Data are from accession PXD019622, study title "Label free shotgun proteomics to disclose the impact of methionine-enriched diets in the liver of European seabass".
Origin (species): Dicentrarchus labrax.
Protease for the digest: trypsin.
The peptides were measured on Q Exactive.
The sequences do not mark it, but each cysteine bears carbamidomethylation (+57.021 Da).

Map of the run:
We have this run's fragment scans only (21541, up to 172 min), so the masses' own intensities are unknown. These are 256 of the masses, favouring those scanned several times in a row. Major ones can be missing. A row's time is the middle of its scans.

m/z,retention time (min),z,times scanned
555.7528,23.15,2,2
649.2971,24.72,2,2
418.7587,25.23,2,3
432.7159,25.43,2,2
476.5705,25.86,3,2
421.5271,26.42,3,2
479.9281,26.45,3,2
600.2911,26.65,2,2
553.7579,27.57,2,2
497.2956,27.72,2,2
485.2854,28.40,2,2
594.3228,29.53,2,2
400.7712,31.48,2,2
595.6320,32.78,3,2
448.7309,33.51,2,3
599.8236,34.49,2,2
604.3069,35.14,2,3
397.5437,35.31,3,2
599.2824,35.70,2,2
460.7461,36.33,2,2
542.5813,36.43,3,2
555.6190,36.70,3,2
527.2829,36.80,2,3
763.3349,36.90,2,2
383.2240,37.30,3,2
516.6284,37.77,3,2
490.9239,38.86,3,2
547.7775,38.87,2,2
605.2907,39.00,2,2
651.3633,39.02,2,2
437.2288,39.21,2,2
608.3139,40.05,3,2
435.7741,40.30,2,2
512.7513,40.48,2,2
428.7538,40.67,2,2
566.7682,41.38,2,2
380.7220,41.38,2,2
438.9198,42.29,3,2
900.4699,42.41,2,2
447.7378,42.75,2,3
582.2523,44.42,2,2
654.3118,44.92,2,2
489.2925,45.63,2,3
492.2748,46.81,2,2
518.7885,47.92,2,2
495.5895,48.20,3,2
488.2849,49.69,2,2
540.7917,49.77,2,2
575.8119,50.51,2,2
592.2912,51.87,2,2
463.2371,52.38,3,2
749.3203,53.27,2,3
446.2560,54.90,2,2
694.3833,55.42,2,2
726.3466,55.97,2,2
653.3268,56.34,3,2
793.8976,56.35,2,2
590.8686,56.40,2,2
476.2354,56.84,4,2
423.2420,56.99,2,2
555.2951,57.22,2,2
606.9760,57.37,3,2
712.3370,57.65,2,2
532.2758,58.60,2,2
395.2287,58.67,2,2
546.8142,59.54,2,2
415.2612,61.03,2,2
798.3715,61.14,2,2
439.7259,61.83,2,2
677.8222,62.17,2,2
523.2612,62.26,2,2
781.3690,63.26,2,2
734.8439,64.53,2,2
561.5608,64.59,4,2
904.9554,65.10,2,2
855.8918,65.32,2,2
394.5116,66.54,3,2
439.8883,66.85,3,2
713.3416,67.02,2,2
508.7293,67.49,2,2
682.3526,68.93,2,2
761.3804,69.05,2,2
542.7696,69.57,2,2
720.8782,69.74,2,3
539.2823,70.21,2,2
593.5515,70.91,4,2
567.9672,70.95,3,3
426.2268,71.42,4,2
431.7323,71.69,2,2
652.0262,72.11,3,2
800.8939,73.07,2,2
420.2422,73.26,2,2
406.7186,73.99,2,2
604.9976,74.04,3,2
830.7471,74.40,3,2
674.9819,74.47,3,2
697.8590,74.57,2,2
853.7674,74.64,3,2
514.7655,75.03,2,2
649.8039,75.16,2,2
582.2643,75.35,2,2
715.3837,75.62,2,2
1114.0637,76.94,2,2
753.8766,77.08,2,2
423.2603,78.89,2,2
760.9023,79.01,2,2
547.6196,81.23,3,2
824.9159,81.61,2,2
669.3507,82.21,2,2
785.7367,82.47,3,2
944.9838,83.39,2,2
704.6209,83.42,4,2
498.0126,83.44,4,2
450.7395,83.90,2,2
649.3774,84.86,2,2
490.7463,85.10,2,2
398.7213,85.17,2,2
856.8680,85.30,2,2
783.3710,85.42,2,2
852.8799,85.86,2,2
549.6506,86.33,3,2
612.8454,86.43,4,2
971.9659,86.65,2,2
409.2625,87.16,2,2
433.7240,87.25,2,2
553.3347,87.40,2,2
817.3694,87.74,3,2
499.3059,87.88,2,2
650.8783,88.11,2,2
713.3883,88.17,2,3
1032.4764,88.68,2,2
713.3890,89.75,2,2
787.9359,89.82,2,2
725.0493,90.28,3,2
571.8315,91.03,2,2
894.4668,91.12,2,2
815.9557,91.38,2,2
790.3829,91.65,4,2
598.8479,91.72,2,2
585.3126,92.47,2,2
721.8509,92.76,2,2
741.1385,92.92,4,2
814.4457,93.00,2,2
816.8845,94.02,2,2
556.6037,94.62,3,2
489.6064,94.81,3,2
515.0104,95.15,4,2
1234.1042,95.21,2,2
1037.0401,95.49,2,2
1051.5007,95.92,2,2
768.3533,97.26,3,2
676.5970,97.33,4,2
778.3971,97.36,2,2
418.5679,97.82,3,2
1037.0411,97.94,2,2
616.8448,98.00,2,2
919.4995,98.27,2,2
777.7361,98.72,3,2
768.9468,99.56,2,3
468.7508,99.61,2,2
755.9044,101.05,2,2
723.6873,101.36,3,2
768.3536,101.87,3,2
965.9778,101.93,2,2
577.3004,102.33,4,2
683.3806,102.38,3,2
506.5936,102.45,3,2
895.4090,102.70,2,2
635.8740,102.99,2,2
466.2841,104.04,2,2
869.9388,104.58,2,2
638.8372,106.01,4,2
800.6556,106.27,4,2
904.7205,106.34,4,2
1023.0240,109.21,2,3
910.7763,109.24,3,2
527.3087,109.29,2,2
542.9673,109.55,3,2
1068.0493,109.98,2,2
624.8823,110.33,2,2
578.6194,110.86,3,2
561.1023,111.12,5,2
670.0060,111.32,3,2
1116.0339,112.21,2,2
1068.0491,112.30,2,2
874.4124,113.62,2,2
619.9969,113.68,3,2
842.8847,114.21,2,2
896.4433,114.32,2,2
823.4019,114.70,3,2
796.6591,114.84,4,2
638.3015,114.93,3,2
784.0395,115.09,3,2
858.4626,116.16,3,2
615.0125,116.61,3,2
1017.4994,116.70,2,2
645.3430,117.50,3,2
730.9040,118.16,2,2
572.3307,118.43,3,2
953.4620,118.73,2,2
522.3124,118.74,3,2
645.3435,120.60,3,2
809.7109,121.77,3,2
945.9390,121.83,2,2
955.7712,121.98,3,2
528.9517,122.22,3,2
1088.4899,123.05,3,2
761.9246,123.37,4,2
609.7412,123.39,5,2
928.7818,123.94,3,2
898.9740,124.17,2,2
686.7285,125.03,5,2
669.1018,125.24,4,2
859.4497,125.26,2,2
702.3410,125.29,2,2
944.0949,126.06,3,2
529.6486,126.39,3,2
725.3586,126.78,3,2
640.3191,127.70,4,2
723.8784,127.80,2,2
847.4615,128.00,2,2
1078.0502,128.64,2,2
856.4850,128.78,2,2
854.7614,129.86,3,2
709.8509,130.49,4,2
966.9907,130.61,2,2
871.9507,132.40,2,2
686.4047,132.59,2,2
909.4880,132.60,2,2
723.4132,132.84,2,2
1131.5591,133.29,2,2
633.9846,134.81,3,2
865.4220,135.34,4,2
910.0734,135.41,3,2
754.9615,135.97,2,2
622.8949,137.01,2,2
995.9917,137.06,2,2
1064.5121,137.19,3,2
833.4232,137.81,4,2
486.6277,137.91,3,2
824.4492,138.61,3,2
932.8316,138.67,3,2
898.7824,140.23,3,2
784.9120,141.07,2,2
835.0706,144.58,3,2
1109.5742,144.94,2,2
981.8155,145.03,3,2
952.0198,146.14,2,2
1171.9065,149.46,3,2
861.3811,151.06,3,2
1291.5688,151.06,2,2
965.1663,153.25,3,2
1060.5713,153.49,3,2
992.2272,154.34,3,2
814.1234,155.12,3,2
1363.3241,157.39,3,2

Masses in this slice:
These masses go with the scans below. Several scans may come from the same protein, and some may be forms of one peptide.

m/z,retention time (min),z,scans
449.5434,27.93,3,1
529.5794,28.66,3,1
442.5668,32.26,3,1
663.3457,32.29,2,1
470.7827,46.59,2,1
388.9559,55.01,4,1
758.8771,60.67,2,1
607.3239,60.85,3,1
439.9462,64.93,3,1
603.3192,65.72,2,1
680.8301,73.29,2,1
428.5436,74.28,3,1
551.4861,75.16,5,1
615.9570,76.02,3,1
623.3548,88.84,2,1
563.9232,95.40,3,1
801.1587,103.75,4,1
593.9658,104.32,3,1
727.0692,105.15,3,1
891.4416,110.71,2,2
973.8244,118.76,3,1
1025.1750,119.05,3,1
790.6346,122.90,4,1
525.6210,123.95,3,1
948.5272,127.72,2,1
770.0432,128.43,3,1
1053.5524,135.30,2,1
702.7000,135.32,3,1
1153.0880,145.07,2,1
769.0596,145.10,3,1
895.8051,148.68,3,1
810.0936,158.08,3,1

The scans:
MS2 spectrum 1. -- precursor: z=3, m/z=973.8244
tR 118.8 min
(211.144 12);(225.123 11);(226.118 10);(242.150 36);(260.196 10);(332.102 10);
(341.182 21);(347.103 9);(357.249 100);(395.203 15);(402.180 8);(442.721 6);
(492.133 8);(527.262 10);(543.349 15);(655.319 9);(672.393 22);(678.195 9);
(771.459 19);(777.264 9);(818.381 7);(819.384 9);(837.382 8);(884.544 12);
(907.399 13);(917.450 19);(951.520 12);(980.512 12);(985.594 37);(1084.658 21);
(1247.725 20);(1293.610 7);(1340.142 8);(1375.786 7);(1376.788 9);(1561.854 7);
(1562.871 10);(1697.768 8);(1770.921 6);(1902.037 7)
Candidate peptides: not identified

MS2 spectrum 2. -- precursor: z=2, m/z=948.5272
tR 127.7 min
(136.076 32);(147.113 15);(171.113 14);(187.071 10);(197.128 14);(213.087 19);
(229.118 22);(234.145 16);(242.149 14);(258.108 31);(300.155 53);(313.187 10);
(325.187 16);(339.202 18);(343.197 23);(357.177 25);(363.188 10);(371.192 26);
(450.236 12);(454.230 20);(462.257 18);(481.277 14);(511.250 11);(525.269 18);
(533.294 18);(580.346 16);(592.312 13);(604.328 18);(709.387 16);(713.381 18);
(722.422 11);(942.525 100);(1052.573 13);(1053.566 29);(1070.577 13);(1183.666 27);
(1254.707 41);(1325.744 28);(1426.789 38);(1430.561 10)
Candidate peptides:
1. LDAAVTAALQPLQAAVESK	99%
Source protein: Cysteine--tRNA ligase, cytoplasmic (cars1, A0A8C4EUS7)
Assignments: 942.53 y9 | 300.16 b3 | 1254.71 y12 | 1426.79 y14 | 258.11 internal DAA | 1053.57 y10-NH3 | 1325.74 y13 | 1183.67 y11 | 371.19 b4 | 357.18 internal DAAV | 343.20 a4 | 229.12 b2 | 604.33 y6 | 339.20 internal LQP | 533.29 y5 | 713.38 b8 | 462.26 y4 | 234.15 y2 | 580.35 internal PLQAAV | 147.11 y1 | 242.15 internal LQ | 171.11 internal AV | 481.28 internal PLQAA | 1052.57 y10-H2O | 1070.58 y10 | 187.07 internal DA | 363.19 y3 | 313.19 internal ALQ

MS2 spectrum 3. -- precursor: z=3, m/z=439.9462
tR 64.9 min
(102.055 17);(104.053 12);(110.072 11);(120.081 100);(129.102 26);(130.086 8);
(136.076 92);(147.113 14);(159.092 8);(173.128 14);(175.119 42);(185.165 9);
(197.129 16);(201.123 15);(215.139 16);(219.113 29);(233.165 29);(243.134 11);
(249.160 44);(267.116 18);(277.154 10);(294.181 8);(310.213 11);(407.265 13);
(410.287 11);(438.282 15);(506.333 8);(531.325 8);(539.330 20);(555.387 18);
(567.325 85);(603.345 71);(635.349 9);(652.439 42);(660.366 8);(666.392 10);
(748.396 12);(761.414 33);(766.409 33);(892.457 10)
Candidate peptides:
1. RAPLEVPPVIVK	90%
Source protein: Constitutive coactivator of PPAR-gamma-like protein 2 (fam120c, A0A8P4GN28)
Assignments: 567.33 b5 | 652.44 y6 | 129.10 y1-H2O | 539.33 a5 | 555.39 y5 | 102.06 immonium E | 438.28 b4 | 147.11 y1 | 410.29 a4 | 666.39 b6 | 130.09 y1-NH3

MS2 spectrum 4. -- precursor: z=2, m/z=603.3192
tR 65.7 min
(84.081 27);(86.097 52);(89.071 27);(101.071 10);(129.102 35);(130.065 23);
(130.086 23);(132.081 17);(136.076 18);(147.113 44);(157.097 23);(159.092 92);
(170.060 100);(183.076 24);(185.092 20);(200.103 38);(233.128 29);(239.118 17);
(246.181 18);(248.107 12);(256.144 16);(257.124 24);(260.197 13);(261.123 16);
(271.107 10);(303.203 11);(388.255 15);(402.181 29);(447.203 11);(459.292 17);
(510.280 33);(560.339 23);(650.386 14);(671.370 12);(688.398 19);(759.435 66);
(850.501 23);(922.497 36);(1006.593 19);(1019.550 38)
Candidate peptides: unidentified

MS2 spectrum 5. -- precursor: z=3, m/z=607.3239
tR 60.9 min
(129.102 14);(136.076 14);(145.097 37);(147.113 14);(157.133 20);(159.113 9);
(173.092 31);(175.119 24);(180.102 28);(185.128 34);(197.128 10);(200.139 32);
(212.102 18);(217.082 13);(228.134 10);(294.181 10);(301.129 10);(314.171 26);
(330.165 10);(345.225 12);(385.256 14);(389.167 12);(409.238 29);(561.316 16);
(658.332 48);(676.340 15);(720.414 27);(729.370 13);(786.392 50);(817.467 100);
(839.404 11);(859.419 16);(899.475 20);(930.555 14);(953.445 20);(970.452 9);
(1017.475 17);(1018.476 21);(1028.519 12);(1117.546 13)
Candidate peptides:
1. TATDLATSELPPTHPIR	90%
Source protein: 14-3-3 protein epsilon (ywhae1, A0A8P4GQE6)
Assignments: 817.47 y7 | 145.10 a2 | 173.09 b2 | 409.24 y7²⁺ | 720.41 y6 | 175.12 y1 | 385.26 y3 | 930.56 y8 | 389.17 b4 | 330.17 internal TDL

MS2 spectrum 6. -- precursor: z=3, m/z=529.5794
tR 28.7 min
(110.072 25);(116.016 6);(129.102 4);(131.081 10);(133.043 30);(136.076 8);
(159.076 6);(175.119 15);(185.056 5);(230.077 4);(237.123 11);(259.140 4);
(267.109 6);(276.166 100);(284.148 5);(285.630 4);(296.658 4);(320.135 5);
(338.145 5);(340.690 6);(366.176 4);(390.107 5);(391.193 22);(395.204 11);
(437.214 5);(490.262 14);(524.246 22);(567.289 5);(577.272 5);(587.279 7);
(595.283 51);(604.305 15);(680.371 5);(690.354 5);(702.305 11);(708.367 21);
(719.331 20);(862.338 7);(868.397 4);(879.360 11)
Candidate peptides:
1. SAVHEALCDNVDTR	99%
Source protein: Cysteine--tRNA ligase, cytoplasmic (cars1, A0A8C4EUS7)
Assignments: 276.17 y2 | 595.28 b6 | 133.04 immonium C(cam) | 110.07 immonium H | 524.25 b5 | 391.19 y3 | 708.37 b7 | 719.33 y6 | 175.12 y1 | 604.31 y5 | 490.26 y4 | 395.20 b4 | 879.36 y7 | 237.12 y4-NH3²⁺ | 702.31 y6-NH3 | 131.08 a2 | 862.34 y7-NH3 | 587.28 y5-NH3 | 267.11 internal HE | 159.08 b2 | 680.37 a7 | 338.15 internal HEA | 390.11 internal CDN | 437.21 internal AVHE | 567.29 a6 | 320.14 internal HEA-H2O | 690.35 b7-H2O | 577.27 b6-H2O | 868.40 b8 | 259.14 y2-NH3 | 366.18 internal VHE | 230.08 internal DN

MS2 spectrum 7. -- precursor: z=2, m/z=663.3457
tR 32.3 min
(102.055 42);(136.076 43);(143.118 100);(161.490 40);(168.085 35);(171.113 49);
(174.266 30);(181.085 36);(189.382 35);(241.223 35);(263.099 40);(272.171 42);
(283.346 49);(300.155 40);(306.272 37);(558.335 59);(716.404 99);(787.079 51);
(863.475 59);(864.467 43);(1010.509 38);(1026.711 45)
Candidate peptides:
1. AVEYFSAASKPR	99%
Source protein: Constitutive coactivator of PPAR-gamma-like protein 2 (fam120c, A0A8P4GN28)
Assignments: 143.12 a2 | 716.40 y7 | 863.48 y8 | 558.34 y5 | 171.11 b2 | 136.08 immonium Y | 102.06 immonium E | 272.17 y2 | 300.16 b3

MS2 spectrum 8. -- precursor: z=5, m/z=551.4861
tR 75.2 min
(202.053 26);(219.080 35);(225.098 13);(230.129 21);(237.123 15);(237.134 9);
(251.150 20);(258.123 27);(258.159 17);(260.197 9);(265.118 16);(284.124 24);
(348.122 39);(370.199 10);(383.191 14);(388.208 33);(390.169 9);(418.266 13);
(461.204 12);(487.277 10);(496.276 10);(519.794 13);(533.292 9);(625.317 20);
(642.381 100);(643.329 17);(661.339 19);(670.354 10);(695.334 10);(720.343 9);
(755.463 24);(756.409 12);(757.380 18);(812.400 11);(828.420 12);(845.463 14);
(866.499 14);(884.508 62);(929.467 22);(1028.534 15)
Candidate peptides:
1. LHHVSSLAWVDEHTLVTASHDASIK	99%
Source protein: WD repeat-containing protein 1 (WDR1, E6ZG03)
Assignments: 388.21 b3 | 929.47 y9 | 251.15 b2 | 661.34 b6 | 757.38 y7 | 643.33 b6-H2O | 1028.53 y10 | 845.46 b8 | 418.27 y4 | 756.41 b7-H2O | 828.42 y8 | 812.40 y15²⁺ | 487.28 b4 | 370.20 b3-H2O | 670.35 y6 | 260.20 y2 | 533.29 y5
Probable co-eluting peptide: AM(ox)ELPADVIK [z=2] - 219.08 b2 | 348.12 b3 | 461.20 b4 | 642.38 y6 | 755.46 y7 | 884.51 y8

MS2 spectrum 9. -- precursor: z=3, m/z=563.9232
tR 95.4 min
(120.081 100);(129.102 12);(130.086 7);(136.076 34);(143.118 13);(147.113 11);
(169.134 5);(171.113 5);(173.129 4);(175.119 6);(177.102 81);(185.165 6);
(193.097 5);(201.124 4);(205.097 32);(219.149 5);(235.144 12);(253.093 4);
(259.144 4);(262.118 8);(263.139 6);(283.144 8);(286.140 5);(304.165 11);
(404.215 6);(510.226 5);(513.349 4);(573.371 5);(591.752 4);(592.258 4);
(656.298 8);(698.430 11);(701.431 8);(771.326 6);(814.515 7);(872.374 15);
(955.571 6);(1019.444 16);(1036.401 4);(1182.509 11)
Candidate peptides:
1. GFGFVYFTDHDAADK	99%
Source protein: RRM domain-containing protein (A0A8C4DCM2)
Assignments: 120.08 immonium F | 177.10 a2 | 136.08 immonium Y | 205.10 b2 | 1019.44 y9 | 872.37 y8 | 235.14 internal VY-CO | 129.10 y1-H2O | 147.11 y1 | 1182.51 y10 | 304.17 internal GFV | 656.30 y6 | 262.12 b3 | 130.09 y1-NH3 | 263.14 internal VY | 404.22 y4 | 771.33 y7 | 510.23 y9²⁺ | 592.26 y10²⁺ isotope | 591.75 y10²⁺ | 253.09 internal DH

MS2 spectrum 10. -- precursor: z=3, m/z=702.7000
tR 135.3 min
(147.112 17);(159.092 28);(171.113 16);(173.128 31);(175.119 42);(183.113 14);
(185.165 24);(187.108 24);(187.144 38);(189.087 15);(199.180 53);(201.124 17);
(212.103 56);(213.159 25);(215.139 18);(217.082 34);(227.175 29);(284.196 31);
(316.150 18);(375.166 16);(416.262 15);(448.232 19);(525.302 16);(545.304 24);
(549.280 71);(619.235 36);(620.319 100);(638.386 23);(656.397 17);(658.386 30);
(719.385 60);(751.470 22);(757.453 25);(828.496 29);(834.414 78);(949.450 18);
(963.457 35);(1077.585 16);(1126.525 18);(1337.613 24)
Candidate peptides:
1. LLGLSATLPNYEDVATCLR	99%
Source protein: U5 small nuclear ribonucleoprotein 200 kDa helicase (snrnp200, A0A8C4EB94)
Assignments: 620.32 y5 | 834.41 y7 | 549.28 y4 | 719.39 y6 | 212.10 internal PN | 199.18 a2 | 175.12 y1 | 187.14 internal TL-CO | 619.24 internal PNYED | 963.46 y8 | 173.13 internal LS-CO | 284.20 b3 | 227.18 b2 | 1337.61 y11 | 638.39 b7-H2O | 751.47 b8-H2O | 448.23 y3 | 1126.53 y9 | 215.14 internal TL | 656.40 b7 | 201.12 internal LS | 171.11 internal LG | 375.17 internal PNY | 183.11 internal LS-H2O

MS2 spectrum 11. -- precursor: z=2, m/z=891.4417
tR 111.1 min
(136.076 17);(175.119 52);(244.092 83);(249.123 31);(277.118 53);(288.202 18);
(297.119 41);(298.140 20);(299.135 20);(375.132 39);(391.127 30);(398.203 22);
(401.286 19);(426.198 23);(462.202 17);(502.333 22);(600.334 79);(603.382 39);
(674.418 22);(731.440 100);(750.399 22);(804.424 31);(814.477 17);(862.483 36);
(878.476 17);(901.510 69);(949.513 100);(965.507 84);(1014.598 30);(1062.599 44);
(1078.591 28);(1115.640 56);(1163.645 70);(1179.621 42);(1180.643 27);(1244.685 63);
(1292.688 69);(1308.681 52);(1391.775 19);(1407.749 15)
Candidate peptides: unknown

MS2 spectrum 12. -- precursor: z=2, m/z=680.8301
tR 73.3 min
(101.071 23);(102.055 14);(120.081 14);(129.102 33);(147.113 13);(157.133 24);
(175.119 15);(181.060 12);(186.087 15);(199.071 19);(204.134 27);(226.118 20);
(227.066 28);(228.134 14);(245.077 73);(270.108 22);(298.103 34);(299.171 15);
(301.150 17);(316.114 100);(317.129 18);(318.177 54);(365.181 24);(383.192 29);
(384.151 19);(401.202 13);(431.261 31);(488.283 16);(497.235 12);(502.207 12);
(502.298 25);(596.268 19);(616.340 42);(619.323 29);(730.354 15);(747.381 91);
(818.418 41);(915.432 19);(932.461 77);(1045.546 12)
Candidate peptides:
1. EDAINAMNALNGK	99%
Source protein: APOBEC1 complementation factor (a1cf, A0A8P4FYY2)
Assignments: 316.11 b3 | 747.38 y7 | 932.46 y9 | 245.08 b2 | 318.18 y3 | 616.34 y6 | 818.42 y8 | 298.10 b3-H2O | 129.10 y1-H2O | 431.26 y4 | 227.07 b2-H2O | 204.13 y2 | 502.30 y5 | 915.43 y9-NH3 | 596.27 b6-H2O | 317.13 internal NAM | 301.15 y3-NH3 | 730.35 y7-NH3 | 186.09 internal NA | 299.17 internal AIN | 228.13 internal IN | 102.06 a1 | 147.11 y1 | 401.20 y8-NH3²⁺ | 1045.55 y10

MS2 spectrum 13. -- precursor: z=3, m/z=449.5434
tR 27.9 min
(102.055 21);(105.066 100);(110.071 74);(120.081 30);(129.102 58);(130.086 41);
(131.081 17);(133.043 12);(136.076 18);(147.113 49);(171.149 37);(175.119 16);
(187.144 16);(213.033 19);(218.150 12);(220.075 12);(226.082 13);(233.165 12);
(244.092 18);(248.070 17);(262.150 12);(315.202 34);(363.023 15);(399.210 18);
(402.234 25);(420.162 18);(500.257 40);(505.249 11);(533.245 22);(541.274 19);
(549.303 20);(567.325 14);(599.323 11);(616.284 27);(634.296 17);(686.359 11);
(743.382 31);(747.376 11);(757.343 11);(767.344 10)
Candidate peptides:
1. SCENLGHFSPAK	99%
Source protein: Aminoacyl tRNA synthase complex-interacting multifunctional protein 2 (aimp2, A0A8P4G911)
Assignments: 110.07 immonium H | 129.10 y1-H2O | 147.11 y1 | 130.09 y1-NH3 | 315.20 y3 | 743.38 y7 | 120.08 immonium F | 402.23 y4 | 102.06 immonium E | 549.30 y5 | 541.27 y10-H2O²⁺ | 248.07 b2 | 133.04 immonium C(cam) | 218.15 y2 | 220.08 a2 | 686.36 y6

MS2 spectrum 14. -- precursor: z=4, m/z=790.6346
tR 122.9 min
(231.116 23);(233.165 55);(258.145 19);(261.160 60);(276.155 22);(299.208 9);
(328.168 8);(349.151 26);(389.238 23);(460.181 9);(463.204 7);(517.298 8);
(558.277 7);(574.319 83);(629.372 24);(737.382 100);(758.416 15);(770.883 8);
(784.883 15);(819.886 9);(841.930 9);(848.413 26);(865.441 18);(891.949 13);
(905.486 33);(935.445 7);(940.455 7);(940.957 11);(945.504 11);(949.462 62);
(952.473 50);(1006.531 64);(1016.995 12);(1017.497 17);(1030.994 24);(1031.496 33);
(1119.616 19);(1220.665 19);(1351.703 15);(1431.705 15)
Candidate peptides:
1. IFVGGLKDDIEEDHLTDYFSQYGQIEK	99%
Source protein: RRM domain-containing protein (A0A8C4DCM2)
Assignments: 737.38 y6 | 574.32 y5 | 949.46 b17²⁺ | 261.16 b2 | 233.17 a2 | 952.47 y8 | 1031.50 b18²⁺ isotope | 848.41 y7-NH3 | 349.15 internal QYG | 1030.99 b18²⁺ | 389.24 y3 | 276.16 y2 | 258.15 y2-H2O | 865.44 y7 | 1431.71 b13 | 784.88 b14²⁺ | 891.95 b16²⁺ | 945.50 b9 | 940.96 b17-NH3²⁺ | 299.21 internal GLK | 517.30 y4 | 940.46 b17-H2O²⁺ | 935.45 y8-NH3

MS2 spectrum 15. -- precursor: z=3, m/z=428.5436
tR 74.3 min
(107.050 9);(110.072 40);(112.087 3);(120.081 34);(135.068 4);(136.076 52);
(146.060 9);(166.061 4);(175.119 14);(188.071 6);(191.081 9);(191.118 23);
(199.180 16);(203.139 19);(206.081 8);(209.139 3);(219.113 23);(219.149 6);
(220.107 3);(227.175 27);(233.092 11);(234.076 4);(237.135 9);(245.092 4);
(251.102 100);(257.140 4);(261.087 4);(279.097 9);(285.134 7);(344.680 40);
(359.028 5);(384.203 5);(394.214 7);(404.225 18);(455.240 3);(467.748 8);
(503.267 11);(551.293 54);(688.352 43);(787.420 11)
Candidate peptides:
1. DYAFVHFTQR	99%
Source protein: APOBEC1 complementation factor (a1cf, A0A8P4FYY2)
Assignments: 251.10 a2 | 551.29 y4 | 136.08 immonium Y | 688.35 y5 | 344.68 y5²⁺ | 110.07 immonium H | 120.08 immonium F | 191.12 internal AF-CO | 219.11 internal AF | 404.23 y3 | 175.12 y1 | 503.27 y8²⁺ | 787.42 y6 | 237.14 internal VH | 279.10 b2 | 467.75 y7²⁺ | 394.21 y6²⁺ | 285.13 internal HF | 384.20 internal FVH | 261.09 b2-H2O | 257.14 internal HF-CO | 209.14 internal VH-CO | 455.24 internal AFVH | 112.09 immonium R-NH3

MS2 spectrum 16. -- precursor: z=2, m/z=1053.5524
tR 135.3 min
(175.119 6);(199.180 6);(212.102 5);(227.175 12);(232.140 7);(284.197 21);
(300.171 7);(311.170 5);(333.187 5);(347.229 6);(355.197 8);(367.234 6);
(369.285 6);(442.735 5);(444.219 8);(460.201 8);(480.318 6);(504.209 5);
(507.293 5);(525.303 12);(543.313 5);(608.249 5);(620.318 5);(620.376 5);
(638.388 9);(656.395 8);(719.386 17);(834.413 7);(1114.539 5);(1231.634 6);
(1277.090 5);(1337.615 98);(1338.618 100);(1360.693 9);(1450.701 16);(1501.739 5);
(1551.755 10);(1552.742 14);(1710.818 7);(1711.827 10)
The same neutral mass as scan 10, in a different charge state and at about the same time. Recurring here: that scan's b2, b3, b7, y1, y5, y6, y7 and y11.
Candidate peptides:
1. LLGLSATLPNYEDVATCLR	99%
Source protein: U5 small nuclear ribonucleoprotein 200 kDa helicase (snrnp200, A0A8C4EB94)
Assignments: 1338.62 y11 isotope | 1337.62 y11 | 284.20 b3 | 719.39 y6 | 1450.70 y12 | 227.18 b2 | 1551.76 y13 | 638.39 b7-H2O | 656.40 b7 | 834.41 y7 | 199.18 a2 | 175.12 y1 | 212.10 internal PN | 504.21 internal PNYE | 620.32 y5

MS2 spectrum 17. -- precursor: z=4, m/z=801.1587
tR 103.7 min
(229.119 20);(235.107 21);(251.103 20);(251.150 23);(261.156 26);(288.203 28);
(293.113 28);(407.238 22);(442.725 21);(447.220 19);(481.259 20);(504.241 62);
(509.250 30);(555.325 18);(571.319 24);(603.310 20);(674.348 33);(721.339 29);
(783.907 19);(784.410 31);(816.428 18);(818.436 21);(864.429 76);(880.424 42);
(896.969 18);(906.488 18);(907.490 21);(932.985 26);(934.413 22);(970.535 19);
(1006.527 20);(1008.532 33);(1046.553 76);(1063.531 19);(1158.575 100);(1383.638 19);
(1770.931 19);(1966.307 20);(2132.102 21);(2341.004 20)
Candidate peptides:
1. KVFTLDNLDYEAEVGVIHPGGTTAAVGGADGK	90%
Source protein: WD repeat-containing protein 1 (WDR1, E6ZG03)
Assignments: 1158.58 y14 | 1046.55 b9 | 504.24 y6 | 674.35 y8 | 407.24 internal GVIH | 818.44 b7 | 603.31 y7 | 447.22 y5 | 896.97 y20²⁺

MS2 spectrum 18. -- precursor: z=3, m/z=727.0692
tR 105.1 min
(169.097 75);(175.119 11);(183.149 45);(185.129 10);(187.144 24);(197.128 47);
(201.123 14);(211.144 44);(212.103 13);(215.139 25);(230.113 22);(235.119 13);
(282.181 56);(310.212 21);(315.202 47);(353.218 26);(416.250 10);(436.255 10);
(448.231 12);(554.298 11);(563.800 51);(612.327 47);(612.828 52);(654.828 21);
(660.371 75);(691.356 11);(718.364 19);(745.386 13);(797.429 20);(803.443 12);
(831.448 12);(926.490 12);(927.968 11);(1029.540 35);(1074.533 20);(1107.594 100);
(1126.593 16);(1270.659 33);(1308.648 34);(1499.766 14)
Candidate peptides:
1. ITIPALATQYPNVHPFTPAK	90%
Source protein: APOBEC1 complementation factor (a1cf, A0A8P4FYY2)
Assignments: 1107.59 y10 | 169.10 internal PA | 660.37 y6 | 282.18 internal IPA | 197.13 b2-H2O | 315.20 y3 | 1270.66 y11 | 353.22 internal PALA | 215.14 b2 | 187.14 a2 | 230.11 internal TQ | 310.21 b3-H2O | 797.43 y7 | 201.12 y2-NH3 | 1499.77 y13 | 235.12 internal HP | 212.10 internal PN | 926.49 y17²⁺ | 554.30 y10²⁺ | 416.25 y4 | 185.13 internal AL
Probable co-eluting peptide: IPIFSAAGLPHNEIAAQICR [z=3] - 175.12 y1 | 211.14 b2 | 448.23 y3 | 718.36 y6 | 831.45 y7 | 1074.53 y9 | 1308.65 y11

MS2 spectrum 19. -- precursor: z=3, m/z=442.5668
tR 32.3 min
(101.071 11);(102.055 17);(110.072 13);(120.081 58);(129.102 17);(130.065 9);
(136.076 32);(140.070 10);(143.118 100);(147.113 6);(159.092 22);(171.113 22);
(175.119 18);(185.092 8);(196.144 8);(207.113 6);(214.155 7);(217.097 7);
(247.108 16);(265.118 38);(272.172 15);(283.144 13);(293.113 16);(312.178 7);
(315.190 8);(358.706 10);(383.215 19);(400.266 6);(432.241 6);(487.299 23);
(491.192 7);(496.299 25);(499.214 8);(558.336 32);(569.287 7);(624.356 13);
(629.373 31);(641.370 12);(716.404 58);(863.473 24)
The same neutral mass as scan 7, in a different charge state and at about the same time. Shared peaks include that scan's b2, y2, y5, y7 and y8.
Candidate peptides:
1. AVEYFSAASKPR	99%
Source protein: Constitutive coactivator of PPAR-gamma-like protein 2 (fam120c, A0A8P4GN28)
Assignments: 143.12 a2 | 716.40 y7 | 120.08 immonium F | 265.12 internal EY-CO | 136.08 immonium Y | 558.34 y5 | 629.37 y6 | 863.47 y8 | 487.30 y4 | 171.11 b2 | 175.12 y1 | 102.06 immonium E | 293.11 internal EY | 272.17 y2 | 358.71 y7²⁺ | 315.19 y6²⁺ | 569.29 y10-H2O²⁺ | 432.24 y8²⁺ | 400.27 y3

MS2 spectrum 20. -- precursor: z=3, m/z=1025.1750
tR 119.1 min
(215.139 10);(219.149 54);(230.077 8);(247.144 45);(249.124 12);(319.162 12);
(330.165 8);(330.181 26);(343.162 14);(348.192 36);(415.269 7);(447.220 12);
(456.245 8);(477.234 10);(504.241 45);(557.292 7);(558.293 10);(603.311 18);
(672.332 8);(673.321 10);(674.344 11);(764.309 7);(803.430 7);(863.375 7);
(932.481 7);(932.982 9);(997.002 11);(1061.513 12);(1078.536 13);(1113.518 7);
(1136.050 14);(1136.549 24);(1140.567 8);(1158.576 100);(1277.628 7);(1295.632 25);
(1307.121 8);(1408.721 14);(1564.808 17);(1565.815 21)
Against scan 17, this peptide measures about 128.10 Da lighter. The peaks in common include scan 17's y5, y6, y7, y8 and y14.
Candidate peptides:
1. VFTLDNLDYEAEVGVIHPGGTTAAVGGADGK	99%
Source protein: WD repeat-containing protein 1 (WDR1, E6ZG03)
Assignments: 1158.58 y14 | 219.15 a2 | 247.14 b2 | 504.24 y6 | 348.19 b3 | 330.18 b3-H2O | 1295.63 y15 | 1136.55 y24²⁺ isotope | 1565.82 y18 isotope | 603.31 y7 | 1564.81 y18 | 1136.05 y24²⁺ | 343.16 internal LDN | 1408.72 y16 | 1078.54 y23²⁺ | 1061.51 y13 | 249.12 internal FT | 319.16 y3 | 447.22 y5 | 674.34 y8 | 997.00 y22²⁺ | 673.32 b6-NH3 | 558.29 b5-H2O | 477.23 internal FTLD | 215.14 internal TL | 932.98 y21²⁺ isotope | 330.17 internal TLD | 1307.12 y27²⁺ | 672.33 b6-H2O | 230.08 internal DN | 456.25 internal LDNL | 1140.57 y14-H2O | 932.48 y21²⁺ | 803.43 b7 | 1277.63 y15-H2O

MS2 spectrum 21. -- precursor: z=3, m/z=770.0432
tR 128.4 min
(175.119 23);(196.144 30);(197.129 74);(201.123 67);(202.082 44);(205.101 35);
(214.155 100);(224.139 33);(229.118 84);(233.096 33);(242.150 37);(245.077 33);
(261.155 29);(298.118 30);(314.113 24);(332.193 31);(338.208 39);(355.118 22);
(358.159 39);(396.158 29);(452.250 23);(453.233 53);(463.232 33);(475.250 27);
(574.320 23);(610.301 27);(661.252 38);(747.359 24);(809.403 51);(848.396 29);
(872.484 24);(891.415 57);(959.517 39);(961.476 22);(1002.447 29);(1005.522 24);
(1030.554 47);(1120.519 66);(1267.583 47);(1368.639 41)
Candidate peptides:
1. QLLDLEDLTFTQGSHFMANK	90%
Source protein: U5 small nuclear ribonucleoprotein 200 kDa helicase (snrnp200, A0A8C4EB94)
Assignments: 214.16 a2 | 229.12 internal LD | 201.12 internal LD-CO | 1120.52 y10 | 891.42 y8 | 453.23 b4-NH3 | 809.40 b7-H2O | 1267.58 y11 | 1368.64 y12 | 358.16 internal DLE | 338.21 b3-NH3 | 242.15 b2 | 463.23 y4 | 245.08 internal ED | 224.14 b2-H2O | 332.19 y3 | 1002.45 y9-NH3 | 261.16 y2 | 610.30 y5 | 747.36 y6 | 452.25 b4-H2O

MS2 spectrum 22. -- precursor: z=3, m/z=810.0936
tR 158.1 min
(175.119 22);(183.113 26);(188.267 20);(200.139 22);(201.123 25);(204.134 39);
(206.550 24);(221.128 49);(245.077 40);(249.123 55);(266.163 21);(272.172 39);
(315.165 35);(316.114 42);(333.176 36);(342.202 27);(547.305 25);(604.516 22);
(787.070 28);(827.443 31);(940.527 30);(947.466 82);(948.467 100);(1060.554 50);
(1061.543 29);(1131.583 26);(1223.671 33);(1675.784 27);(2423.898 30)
Candidate peptides:
1. QVNILMQLLDEALGEVDTIEGK	90%
Source protein: Exocyst complex component 1 (A0A8C4F3V7)
Assignments: 947.47 y9 | 1060.55 y10 | 316.11 internal DEA | 204.13 y2 | 333.18 y3 | 315.17 y3-H2O | 827.44 b7 | 940.53 b8 | 342.20 internal LLD | 1131.58 y11 | 547.31 y5 | 200.14 a2

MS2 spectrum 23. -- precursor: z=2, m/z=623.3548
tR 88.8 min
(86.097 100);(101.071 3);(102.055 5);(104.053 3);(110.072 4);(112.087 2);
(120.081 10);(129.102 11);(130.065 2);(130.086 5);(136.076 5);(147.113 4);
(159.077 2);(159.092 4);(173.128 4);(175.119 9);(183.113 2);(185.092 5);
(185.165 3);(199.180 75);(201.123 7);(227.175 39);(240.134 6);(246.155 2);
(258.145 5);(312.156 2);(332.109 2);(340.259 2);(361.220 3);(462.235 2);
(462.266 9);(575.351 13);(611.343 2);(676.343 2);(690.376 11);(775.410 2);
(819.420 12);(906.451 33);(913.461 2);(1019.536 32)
Candidate peptides:
1. LILSEDLTSVR	95%
Source protein: Nuclear factor 7, brain (LOC127356631, A0A8C4NR55)
Assignments: 86.10 immonium L/I | 199.18 a2 | 227.18 b2 | 906.45 y8 | 1019.54 y9 | 575.35 y5 | 819.42 y7 | 690.38 y6 | 462.27 y4 | 175.12 y1 | 201.12 internal LS | 102.06 immonium E | 173.13 internal LS-CO | 361.22 y3 | 183.11 internal LS-H2O | 340.26 b3 | 112.09 immonium R-NH3 | 332.11 internal SED

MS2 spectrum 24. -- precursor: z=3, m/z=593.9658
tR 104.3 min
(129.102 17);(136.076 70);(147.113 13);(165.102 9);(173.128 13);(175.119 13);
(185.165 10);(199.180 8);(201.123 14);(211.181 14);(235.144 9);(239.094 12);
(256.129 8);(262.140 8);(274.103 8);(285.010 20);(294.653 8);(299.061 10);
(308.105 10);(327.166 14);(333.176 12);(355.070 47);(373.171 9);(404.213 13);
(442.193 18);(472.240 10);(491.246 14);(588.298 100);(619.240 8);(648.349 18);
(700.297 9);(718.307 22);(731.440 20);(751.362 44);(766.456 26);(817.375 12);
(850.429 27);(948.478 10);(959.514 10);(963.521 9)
Candidate peptides:
1. VTDGVMDVIVYPSAADK	99%
Source protein: APOBEC1 complementation factor (a1cf, A0A8P4FYY2)
Assignments: 588.30 y6 | 136.08 immonium Y | 751.36 y7 | 850.43 y8 | 718.31 b7 | 442.19 internal PSAAD | 129.10 y1-H2O | 201.12 b2 | 491.25 y5 | 327.17 internal PSAA | 404.21 y4 | 173.13 a2 | 147.11 y1 | 333.18 y3 | 817.38 b8 | 472.24 b5 | 700.30 b7-H2O | 373.17 b4 | 963.52 y9 | 256.13 internal PSA | 262.14 y2 | 294.65 y6²⁺ | 274.10 internal TDG

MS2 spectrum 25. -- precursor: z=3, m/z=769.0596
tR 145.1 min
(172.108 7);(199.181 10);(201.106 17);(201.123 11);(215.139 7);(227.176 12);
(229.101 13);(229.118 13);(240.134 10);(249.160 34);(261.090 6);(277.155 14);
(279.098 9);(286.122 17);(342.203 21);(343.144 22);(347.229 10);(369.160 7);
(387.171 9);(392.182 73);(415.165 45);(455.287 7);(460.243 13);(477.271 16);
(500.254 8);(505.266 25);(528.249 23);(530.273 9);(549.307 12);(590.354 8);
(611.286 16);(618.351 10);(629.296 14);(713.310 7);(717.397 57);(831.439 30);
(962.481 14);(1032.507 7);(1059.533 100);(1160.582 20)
Candidate peptides:
1. LYDLLPGMELTPMNPAAMSLK	99%
Source protein: APOBEC1 complementation factor (a1cf, A0A8P4FYY2)
Assignments: 1059.53 y10 | 392.18 b3 | 717.40 y7 | 415.17 internal PGME | 249.16 a2 | 831.44 y8 | 505.27 b4 | 528.25 internal PGMEL | 343.14 internal PMN | 342.20 internal DLL | 1160.58 y11 | 286.12 internal PGM | 201.11 internal PM-CO | 477.27 a4 | 962.48 y9 | 629.30 internal PGMELT | 277.16 b2 | 229.12 internal DL | 229.10 internal PM | 227.18 internal LL | 549.31 y5 | 201.12 internal SL | 347.23 y3 | 618.35 b5 | 199.18 internal LL-CO | 240.13 internal PAA | 279.10 internal YD | 530.27 y10²⁺ | 590.35 a5 | 1032.51 b9 | 215.14 internal LT | 261.09 internal ME

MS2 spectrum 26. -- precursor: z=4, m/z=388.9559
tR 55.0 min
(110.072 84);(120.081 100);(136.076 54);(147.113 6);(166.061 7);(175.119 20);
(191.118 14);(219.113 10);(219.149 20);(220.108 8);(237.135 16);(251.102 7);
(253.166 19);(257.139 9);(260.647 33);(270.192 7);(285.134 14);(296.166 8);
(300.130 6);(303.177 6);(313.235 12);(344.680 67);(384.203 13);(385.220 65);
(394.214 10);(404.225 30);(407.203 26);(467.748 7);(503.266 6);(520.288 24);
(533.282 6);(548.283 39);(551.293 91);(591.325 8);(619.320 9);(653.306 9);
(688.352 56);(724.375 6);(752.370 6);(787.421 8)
Relative to scan 15, this peptide measures about 269.19 Da heavier. Recurring here: scan 15's y3, y4, y5, y5²⁺, y6, y6²⁺, y7²⁺ and y8²⁺. Moved by the same mass: that scan's b2 to 548.28 (b4 here).
Candidate peptides:
1. IRDYAFVHFTQR	99%
Source protein: APOBEC1 complementation factor (a1cf, A0A8P4FYY2)
Assignments: 120.08 immonium F | 551.29 y4 | 110.07 immonium H | 344.68 y5²⁺ | 385.22 b3 | 688.35 y5 | 136.08 immonium Y | 548.28 b4 | 404.23 y3 | 520.29 a4 | 175.12 y1 | 253.17 b2-NH3 | 237.14 internal VH | 285.13 internal HF | 191.12 internal AF-CO | 384.20 internal FVH | 394.21 y6²⁺ | 219.11 internal AF | 257.14 internal HF-CO | 619.32 b5 | 787.42 y6 | 591.33 a5 | 270.19 b2 | 467.75 y7²⁺ | 503.27 y8²⁺ | 303.18 y2 | 533.28 y4-H2O

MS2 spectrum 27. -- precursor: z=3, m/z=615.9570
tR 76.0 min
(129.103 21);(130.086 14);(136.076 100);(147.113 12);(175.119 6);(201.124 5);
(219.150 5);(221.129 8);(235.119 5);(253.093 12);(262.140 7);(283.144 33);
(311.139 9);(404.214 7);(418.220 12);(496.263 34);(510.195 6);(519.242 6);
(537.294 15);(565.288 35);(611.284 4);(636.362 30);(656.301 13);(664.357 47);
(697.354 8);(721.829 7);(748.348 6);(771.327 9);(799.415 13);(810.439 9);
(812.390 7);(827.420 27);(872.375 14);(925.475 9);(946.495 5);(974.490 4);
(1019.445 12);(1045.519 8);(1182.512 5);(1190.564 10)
Compared with scan 9, the neutral mass is about 156.10 Da heavier. Recurring here: scan 9's y1, y4, y6, y7, y8, y9 and y10. Shifted by that mass: scan 9's b3 to 418.22 (b4 here).
Candidate peptides:
1. RGFGFVYFTDHDAADK	99%
Source protein: RRM domain-containing protein (A0A8C4DCM2)
Assignments: 136.08 immonium Y | 664.36 b6 | 565.29 b5 | 283.14 b5²⁺ | 636.36 a6 | 827.42 b7 | 129.10 y1-H2O | 537.29 a5 | 872.38 y8 | 130.09 y1-NH3 | 656.30 y6 | 1019.45 y9 | 147.11 y1 | 253.09 internal DH | 418.22 b4 | 1190.56 b10 | 311.14 internal YF | 771.33 y7 | 262.14 y2 | 404.21 y4 | 721.83 b12²⁺ | 519.24 y5 | 748.35 b13-H2O²⁺ | 946.50 a8 | 1182.51 y10 | 974.49 b8

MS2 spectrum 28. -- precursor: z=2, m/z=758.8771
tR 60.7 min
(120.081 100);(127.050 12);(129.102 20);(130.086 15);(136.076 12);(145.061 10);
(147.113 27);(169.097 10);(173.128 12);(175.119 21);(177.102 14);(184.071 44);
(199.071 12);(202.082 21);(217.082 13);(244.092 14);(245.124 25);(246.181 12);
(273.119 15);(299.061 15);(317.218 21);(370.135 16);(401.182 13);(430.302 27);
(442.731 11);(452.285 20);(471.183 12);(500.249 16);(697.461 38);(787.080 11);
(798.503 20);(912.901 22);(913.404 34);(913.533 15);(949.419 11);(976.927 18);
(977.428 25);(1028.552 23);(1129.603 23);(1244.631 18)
Candidate peptides:
1. GSGADTDDTPAVLAVK	99%
Source protein: Delta-aminolevulinic acid dehydratase (alad, A0A8P4FZ35)
Assignments: 184.07 b3-H2O | 697.46 y7 | 430.30 y4 | 147.11 y1 | 245.12 a4 | 1028.55 y10 | 1129.60 y11 | 202.08 b3 | 317.22 y3 | 452.29 internal PAVLA | 129.10 y1-H2O | 798.50 y8 | 1244.63 y12 | 370.14 b5-H2O | 130.09 y1-NH3 | 913.53 y9 | 273.12 b4 | 244.09 internal GAD | 217.08 internal DT | 246.18 y2 | 199.07 internal DT-H2O | 127.05 b2-H2O | 471.18 b6-H2O | 169.10 internal PA | 145.06 b2

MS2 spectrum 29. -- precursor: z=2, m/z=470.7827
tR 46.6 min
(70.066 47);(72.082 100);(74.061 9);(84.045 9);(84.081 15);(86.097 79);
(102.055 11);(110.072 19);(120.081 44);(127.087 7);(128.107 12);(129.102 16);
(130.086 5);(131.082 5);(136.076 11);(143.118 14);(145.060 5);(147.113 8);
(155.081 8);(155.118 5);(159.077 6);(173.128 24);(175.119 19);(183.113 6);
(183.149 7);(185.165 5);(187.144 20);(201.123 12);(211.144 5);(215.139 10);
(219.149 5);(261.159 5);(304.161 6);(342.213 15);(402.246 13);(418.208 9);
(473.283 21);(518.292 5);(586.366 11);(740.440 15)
Candidate peptides:
1. SLGPVSPKR	60%
2. another sequence or form	40%
Source protein: Fibronectin type-III domain-containing protein (LOC127356192, A0A8C4GYX6), if the peptide is right
Assignments: 72.08 immonium V | 86.10 immonium L/I | 70.07 immonium P | 173.13 a2 | 175.12 y1 | 740.44 y7 | 342.21 y6²⁺ | 84.08 immonium K-NH3 | 201.12 b2 | 586.37 y5 | 155.08 internal GP | 127.09 internal GP-CO | 183.11 b2-H2O

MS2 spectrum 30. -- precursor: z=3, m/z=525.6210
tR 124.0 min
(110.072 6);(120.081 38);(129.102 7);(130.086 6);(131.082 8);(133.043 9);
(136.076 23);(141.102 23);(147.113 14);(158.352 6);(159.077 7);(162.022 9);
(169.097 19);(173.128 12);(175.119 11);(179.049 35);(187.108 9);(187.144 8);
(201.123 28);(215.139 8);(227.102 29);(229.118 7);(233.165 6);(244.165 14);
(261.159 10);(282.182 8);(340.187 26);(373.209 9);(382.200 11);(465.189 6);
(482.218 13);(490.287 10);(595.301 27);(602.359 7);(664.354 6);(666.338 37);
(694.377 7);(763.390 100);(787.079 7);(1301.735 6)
Candidate peptides:
1. SALTPELVPALCFR isolated at M+1	99%
Source protein: Constitutive coactivator of PPAR-gamma-like protein 2 (fam120c, A0A8P4GN28)
Assignments: 763.39 y6 | 120.08 immonium F | 666.34 y5 | 227.10 internal PE | 595.30 y4 | 340.19 internal PEL | 141.10 internal PA-CO | 169.10 internal PA | 244.17 a3 | 482.22 y3 | 175.12 y1 | 382.20 y6²⁺ | 133.04 immonium C(cam) | 373.21 b4 | 215.14 internal LT | 131.08 a2 | 187.14 internal LT-CO | 282.18 internal PAL | 694.38 b7-H2O | 159.08 b2 | 465.19 y3-NH3

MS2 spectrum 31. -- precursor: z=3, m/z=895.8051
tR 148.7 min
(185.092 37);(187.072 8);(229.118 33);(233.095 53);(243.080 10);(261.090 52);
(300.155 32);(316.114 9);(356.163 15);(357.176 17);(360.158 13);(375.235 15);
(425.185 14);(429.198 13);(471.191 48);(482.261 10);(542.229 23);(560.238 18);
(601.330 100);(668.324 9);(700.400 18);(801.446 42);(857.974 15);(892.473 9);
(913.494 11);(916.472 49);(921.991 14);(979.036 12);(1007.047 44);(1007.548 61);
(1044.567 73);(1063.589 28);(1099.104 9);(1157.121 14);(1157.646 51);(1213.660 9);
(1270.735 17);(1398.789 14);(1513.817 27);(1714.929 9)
Candidate peptides: unassigned

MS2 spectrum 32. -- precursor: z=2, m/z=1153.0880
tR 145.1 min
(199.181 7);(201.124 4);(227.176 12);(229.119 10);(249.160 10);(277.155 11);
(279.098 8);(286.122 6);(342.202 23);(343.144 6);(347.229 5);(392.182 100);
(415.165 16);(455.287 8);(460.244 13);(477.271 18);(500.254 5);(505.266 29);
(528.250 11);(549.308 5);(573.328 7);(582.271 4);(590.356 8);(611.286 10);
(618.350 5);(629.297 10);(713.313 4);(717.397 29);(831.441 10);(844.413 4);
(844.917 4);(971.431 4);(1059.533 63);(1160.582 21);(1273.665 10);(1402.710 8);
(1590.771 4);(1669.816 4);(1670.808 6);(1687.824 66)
Same neutral mass as scan 25, in a different charge state and at about the same time. Shared peaks include that scan's b4, b5, y3, y5, y7, y8, y10 and y11.
Candidate peptides:
1. LYDLLPGMELTPMNPAAMSLK	99%
Source protein: APOBEC1 complementation factor (a1cf, A0A8P4FYY2)
Assignments: 392.18 b3 | 1687.82 y16 | 1059.53 y10 | 717.40 y7 | 505.27 b4 | 342.20 internal DLL | 1160.58 y11 | 477.27 a4 | 415.17 internal PGME | 227.18 internal LL | 528.25 internal PGMEL | 277.16 b2 | 629.30 internal PGMELT | 249.16 a2 | 1273.67 y12 | 229.12 internal DL | 831.44 y8 | 590.36 a5 | 279.10 internal YD | 1402.71 y13 | 199.18 internal LL-CO | 286.12 internal PGM | 1670.81 y16-NH3 | 343.14 internal PMN | 347.23 y3 | 618.35 b5 | 549.31 y5 | 1590.77 y15 | 844.92 y16²⁺ isotope | 201.12 internal SL | 582.27 internal PMNPAA | 1669.82 y16-H2O | 844.41 y16²⁺

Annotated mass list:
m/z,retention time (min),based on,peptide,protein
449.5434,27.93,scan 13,SCENLGHFSPAK,aimp2
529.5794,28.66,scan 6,SAVHEALCDNVDTR,cars1
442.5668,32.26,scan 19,AVEYFSAASKPR,fam120c
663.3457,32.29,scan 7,AVEYFSAASKPR,fam120c
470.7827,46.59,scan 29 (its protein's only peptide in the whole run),SLGPVSPKR (uncertain),"Fibronectin type-III domain-containing protein (A0A8C4GYX6), if the peptide is right (rests on one peptide)"
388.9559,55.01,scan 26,IRDYAFVHFTQR,a1cf
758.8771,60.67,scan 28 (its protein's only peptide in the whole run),GSGADTDDTPAVLAVK,alad (rests on one peptide)
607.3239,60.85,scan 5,TATDLATSELPPTHPIR,ywhae1
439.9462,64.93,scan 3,RAPLEVPPVIVK,fam120c
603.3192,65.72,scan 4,unlabelled,-
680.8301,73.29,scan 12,EDAINAMNALNGK,a1cf
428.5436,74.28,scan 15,DYAFVHFTQR,a1cf
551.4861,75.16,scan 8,LHHVSSLAWVDEHTLVTASHDASIK,WDR1
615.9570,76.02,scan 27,RGFGFVYFTDHDAADK,RRM domain-containing protein (A0A8C4DCM2)
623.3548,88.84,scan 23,LILSEDLTSVR,"Nuclear factor 7, brain (A0A8C4NR55)"
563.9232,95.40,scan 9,GFGFVYFTDHDAADK,RRM domain-containing protein (A0A8C4DCM2)
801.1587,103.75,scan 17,KVFTLDNLDYEAEVGVIHPGGTTAAVGGADGK,WDR1
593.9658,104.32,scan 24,VTDGVMDVIVYPSAADK,a1cf
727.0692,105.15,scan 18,ITIPALATQYPNVHPFTPAK,a1cf
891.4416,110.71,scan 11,unlabelled,-
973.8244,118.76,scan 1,unlabelled,-
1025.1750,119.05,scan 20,VFTLDNLDYEAEVGVIHPGGTTAAVGGADGK,WDR1
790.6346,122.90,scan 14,IFVGGLKDDIEEDHLTDYFSQYGQIEK,RRM domain-containing protein (A0A8C4DCM2)
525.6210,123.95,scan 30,SALTPELVPALCFR isolated at M+1,fam120c
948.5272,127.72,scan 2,LDAAVTAALQPLQAAVESK,cars1
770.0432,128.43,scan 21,QLLDLEDLTFTQGSHFMANK,snrnp200
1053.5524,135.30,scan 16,LLGLSATLPNYEDVATCLR,snrnp200
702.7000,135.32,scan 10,LLGLSATLPNYEDVATCLR,snrnp200
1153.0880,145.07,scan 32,LYDLLPGMELTPMNPAAMSLK,a1cf
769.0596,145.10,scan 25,LYDLLPGMELTPMNPAAMSLK,a1cf
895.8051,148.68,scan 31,unlabelled,-
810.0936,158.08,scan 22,QVNILMQLLDEALGEVDTIEGK,Exocyst complex component 1 (A0A8C4F3V7)

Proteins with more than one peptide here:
- Scans 2 and 6: 2 peptides of Cysteine--tRNA ligase, cytoplasmic (cars1, A0A8C4EUS7). These scans cover residues 244-262 and 588-601 of its 833 residues.
- Scans 3, 7, 19 and 30: 3 peptides of Constitutive coactivator of PPAR-gamma-like protein 2 (fam120c, A0A8P4GN28). These scans cover residues 338-349, 612-623 and 632-645 of its 1040 residues.
- Scans 8, 17 and 20: 3 peptides of WD repeat-containing protein 1 (WDR1, E6ZG03). These scans cover residues 443-474 and 582-606 of its 612 residues.
- Scans 9, 14 and 27: 3 peptides of RRM domain-containing protein (A0A8C4DCM2). These scans cover residues 153-179 and 192-207 of its 357 residues.
- Scans 10, 16 and 21: 2 peptides of U5 small nuclear ribonucleoprotein 200 kDa helicase (snrnp200, A0A8C4EB94). These scans cover residues 405-424 and 646-664 of its 2137 residues.
- Scans 12, 15, 18, 24, 25, 26 and 32: 6 peptides of APOBEC1 complementation factor (a1cf, A0A8P4FYY2). These scans cover residues 160-176, 266-290, 437-457 and 500-519 of its 565 residues.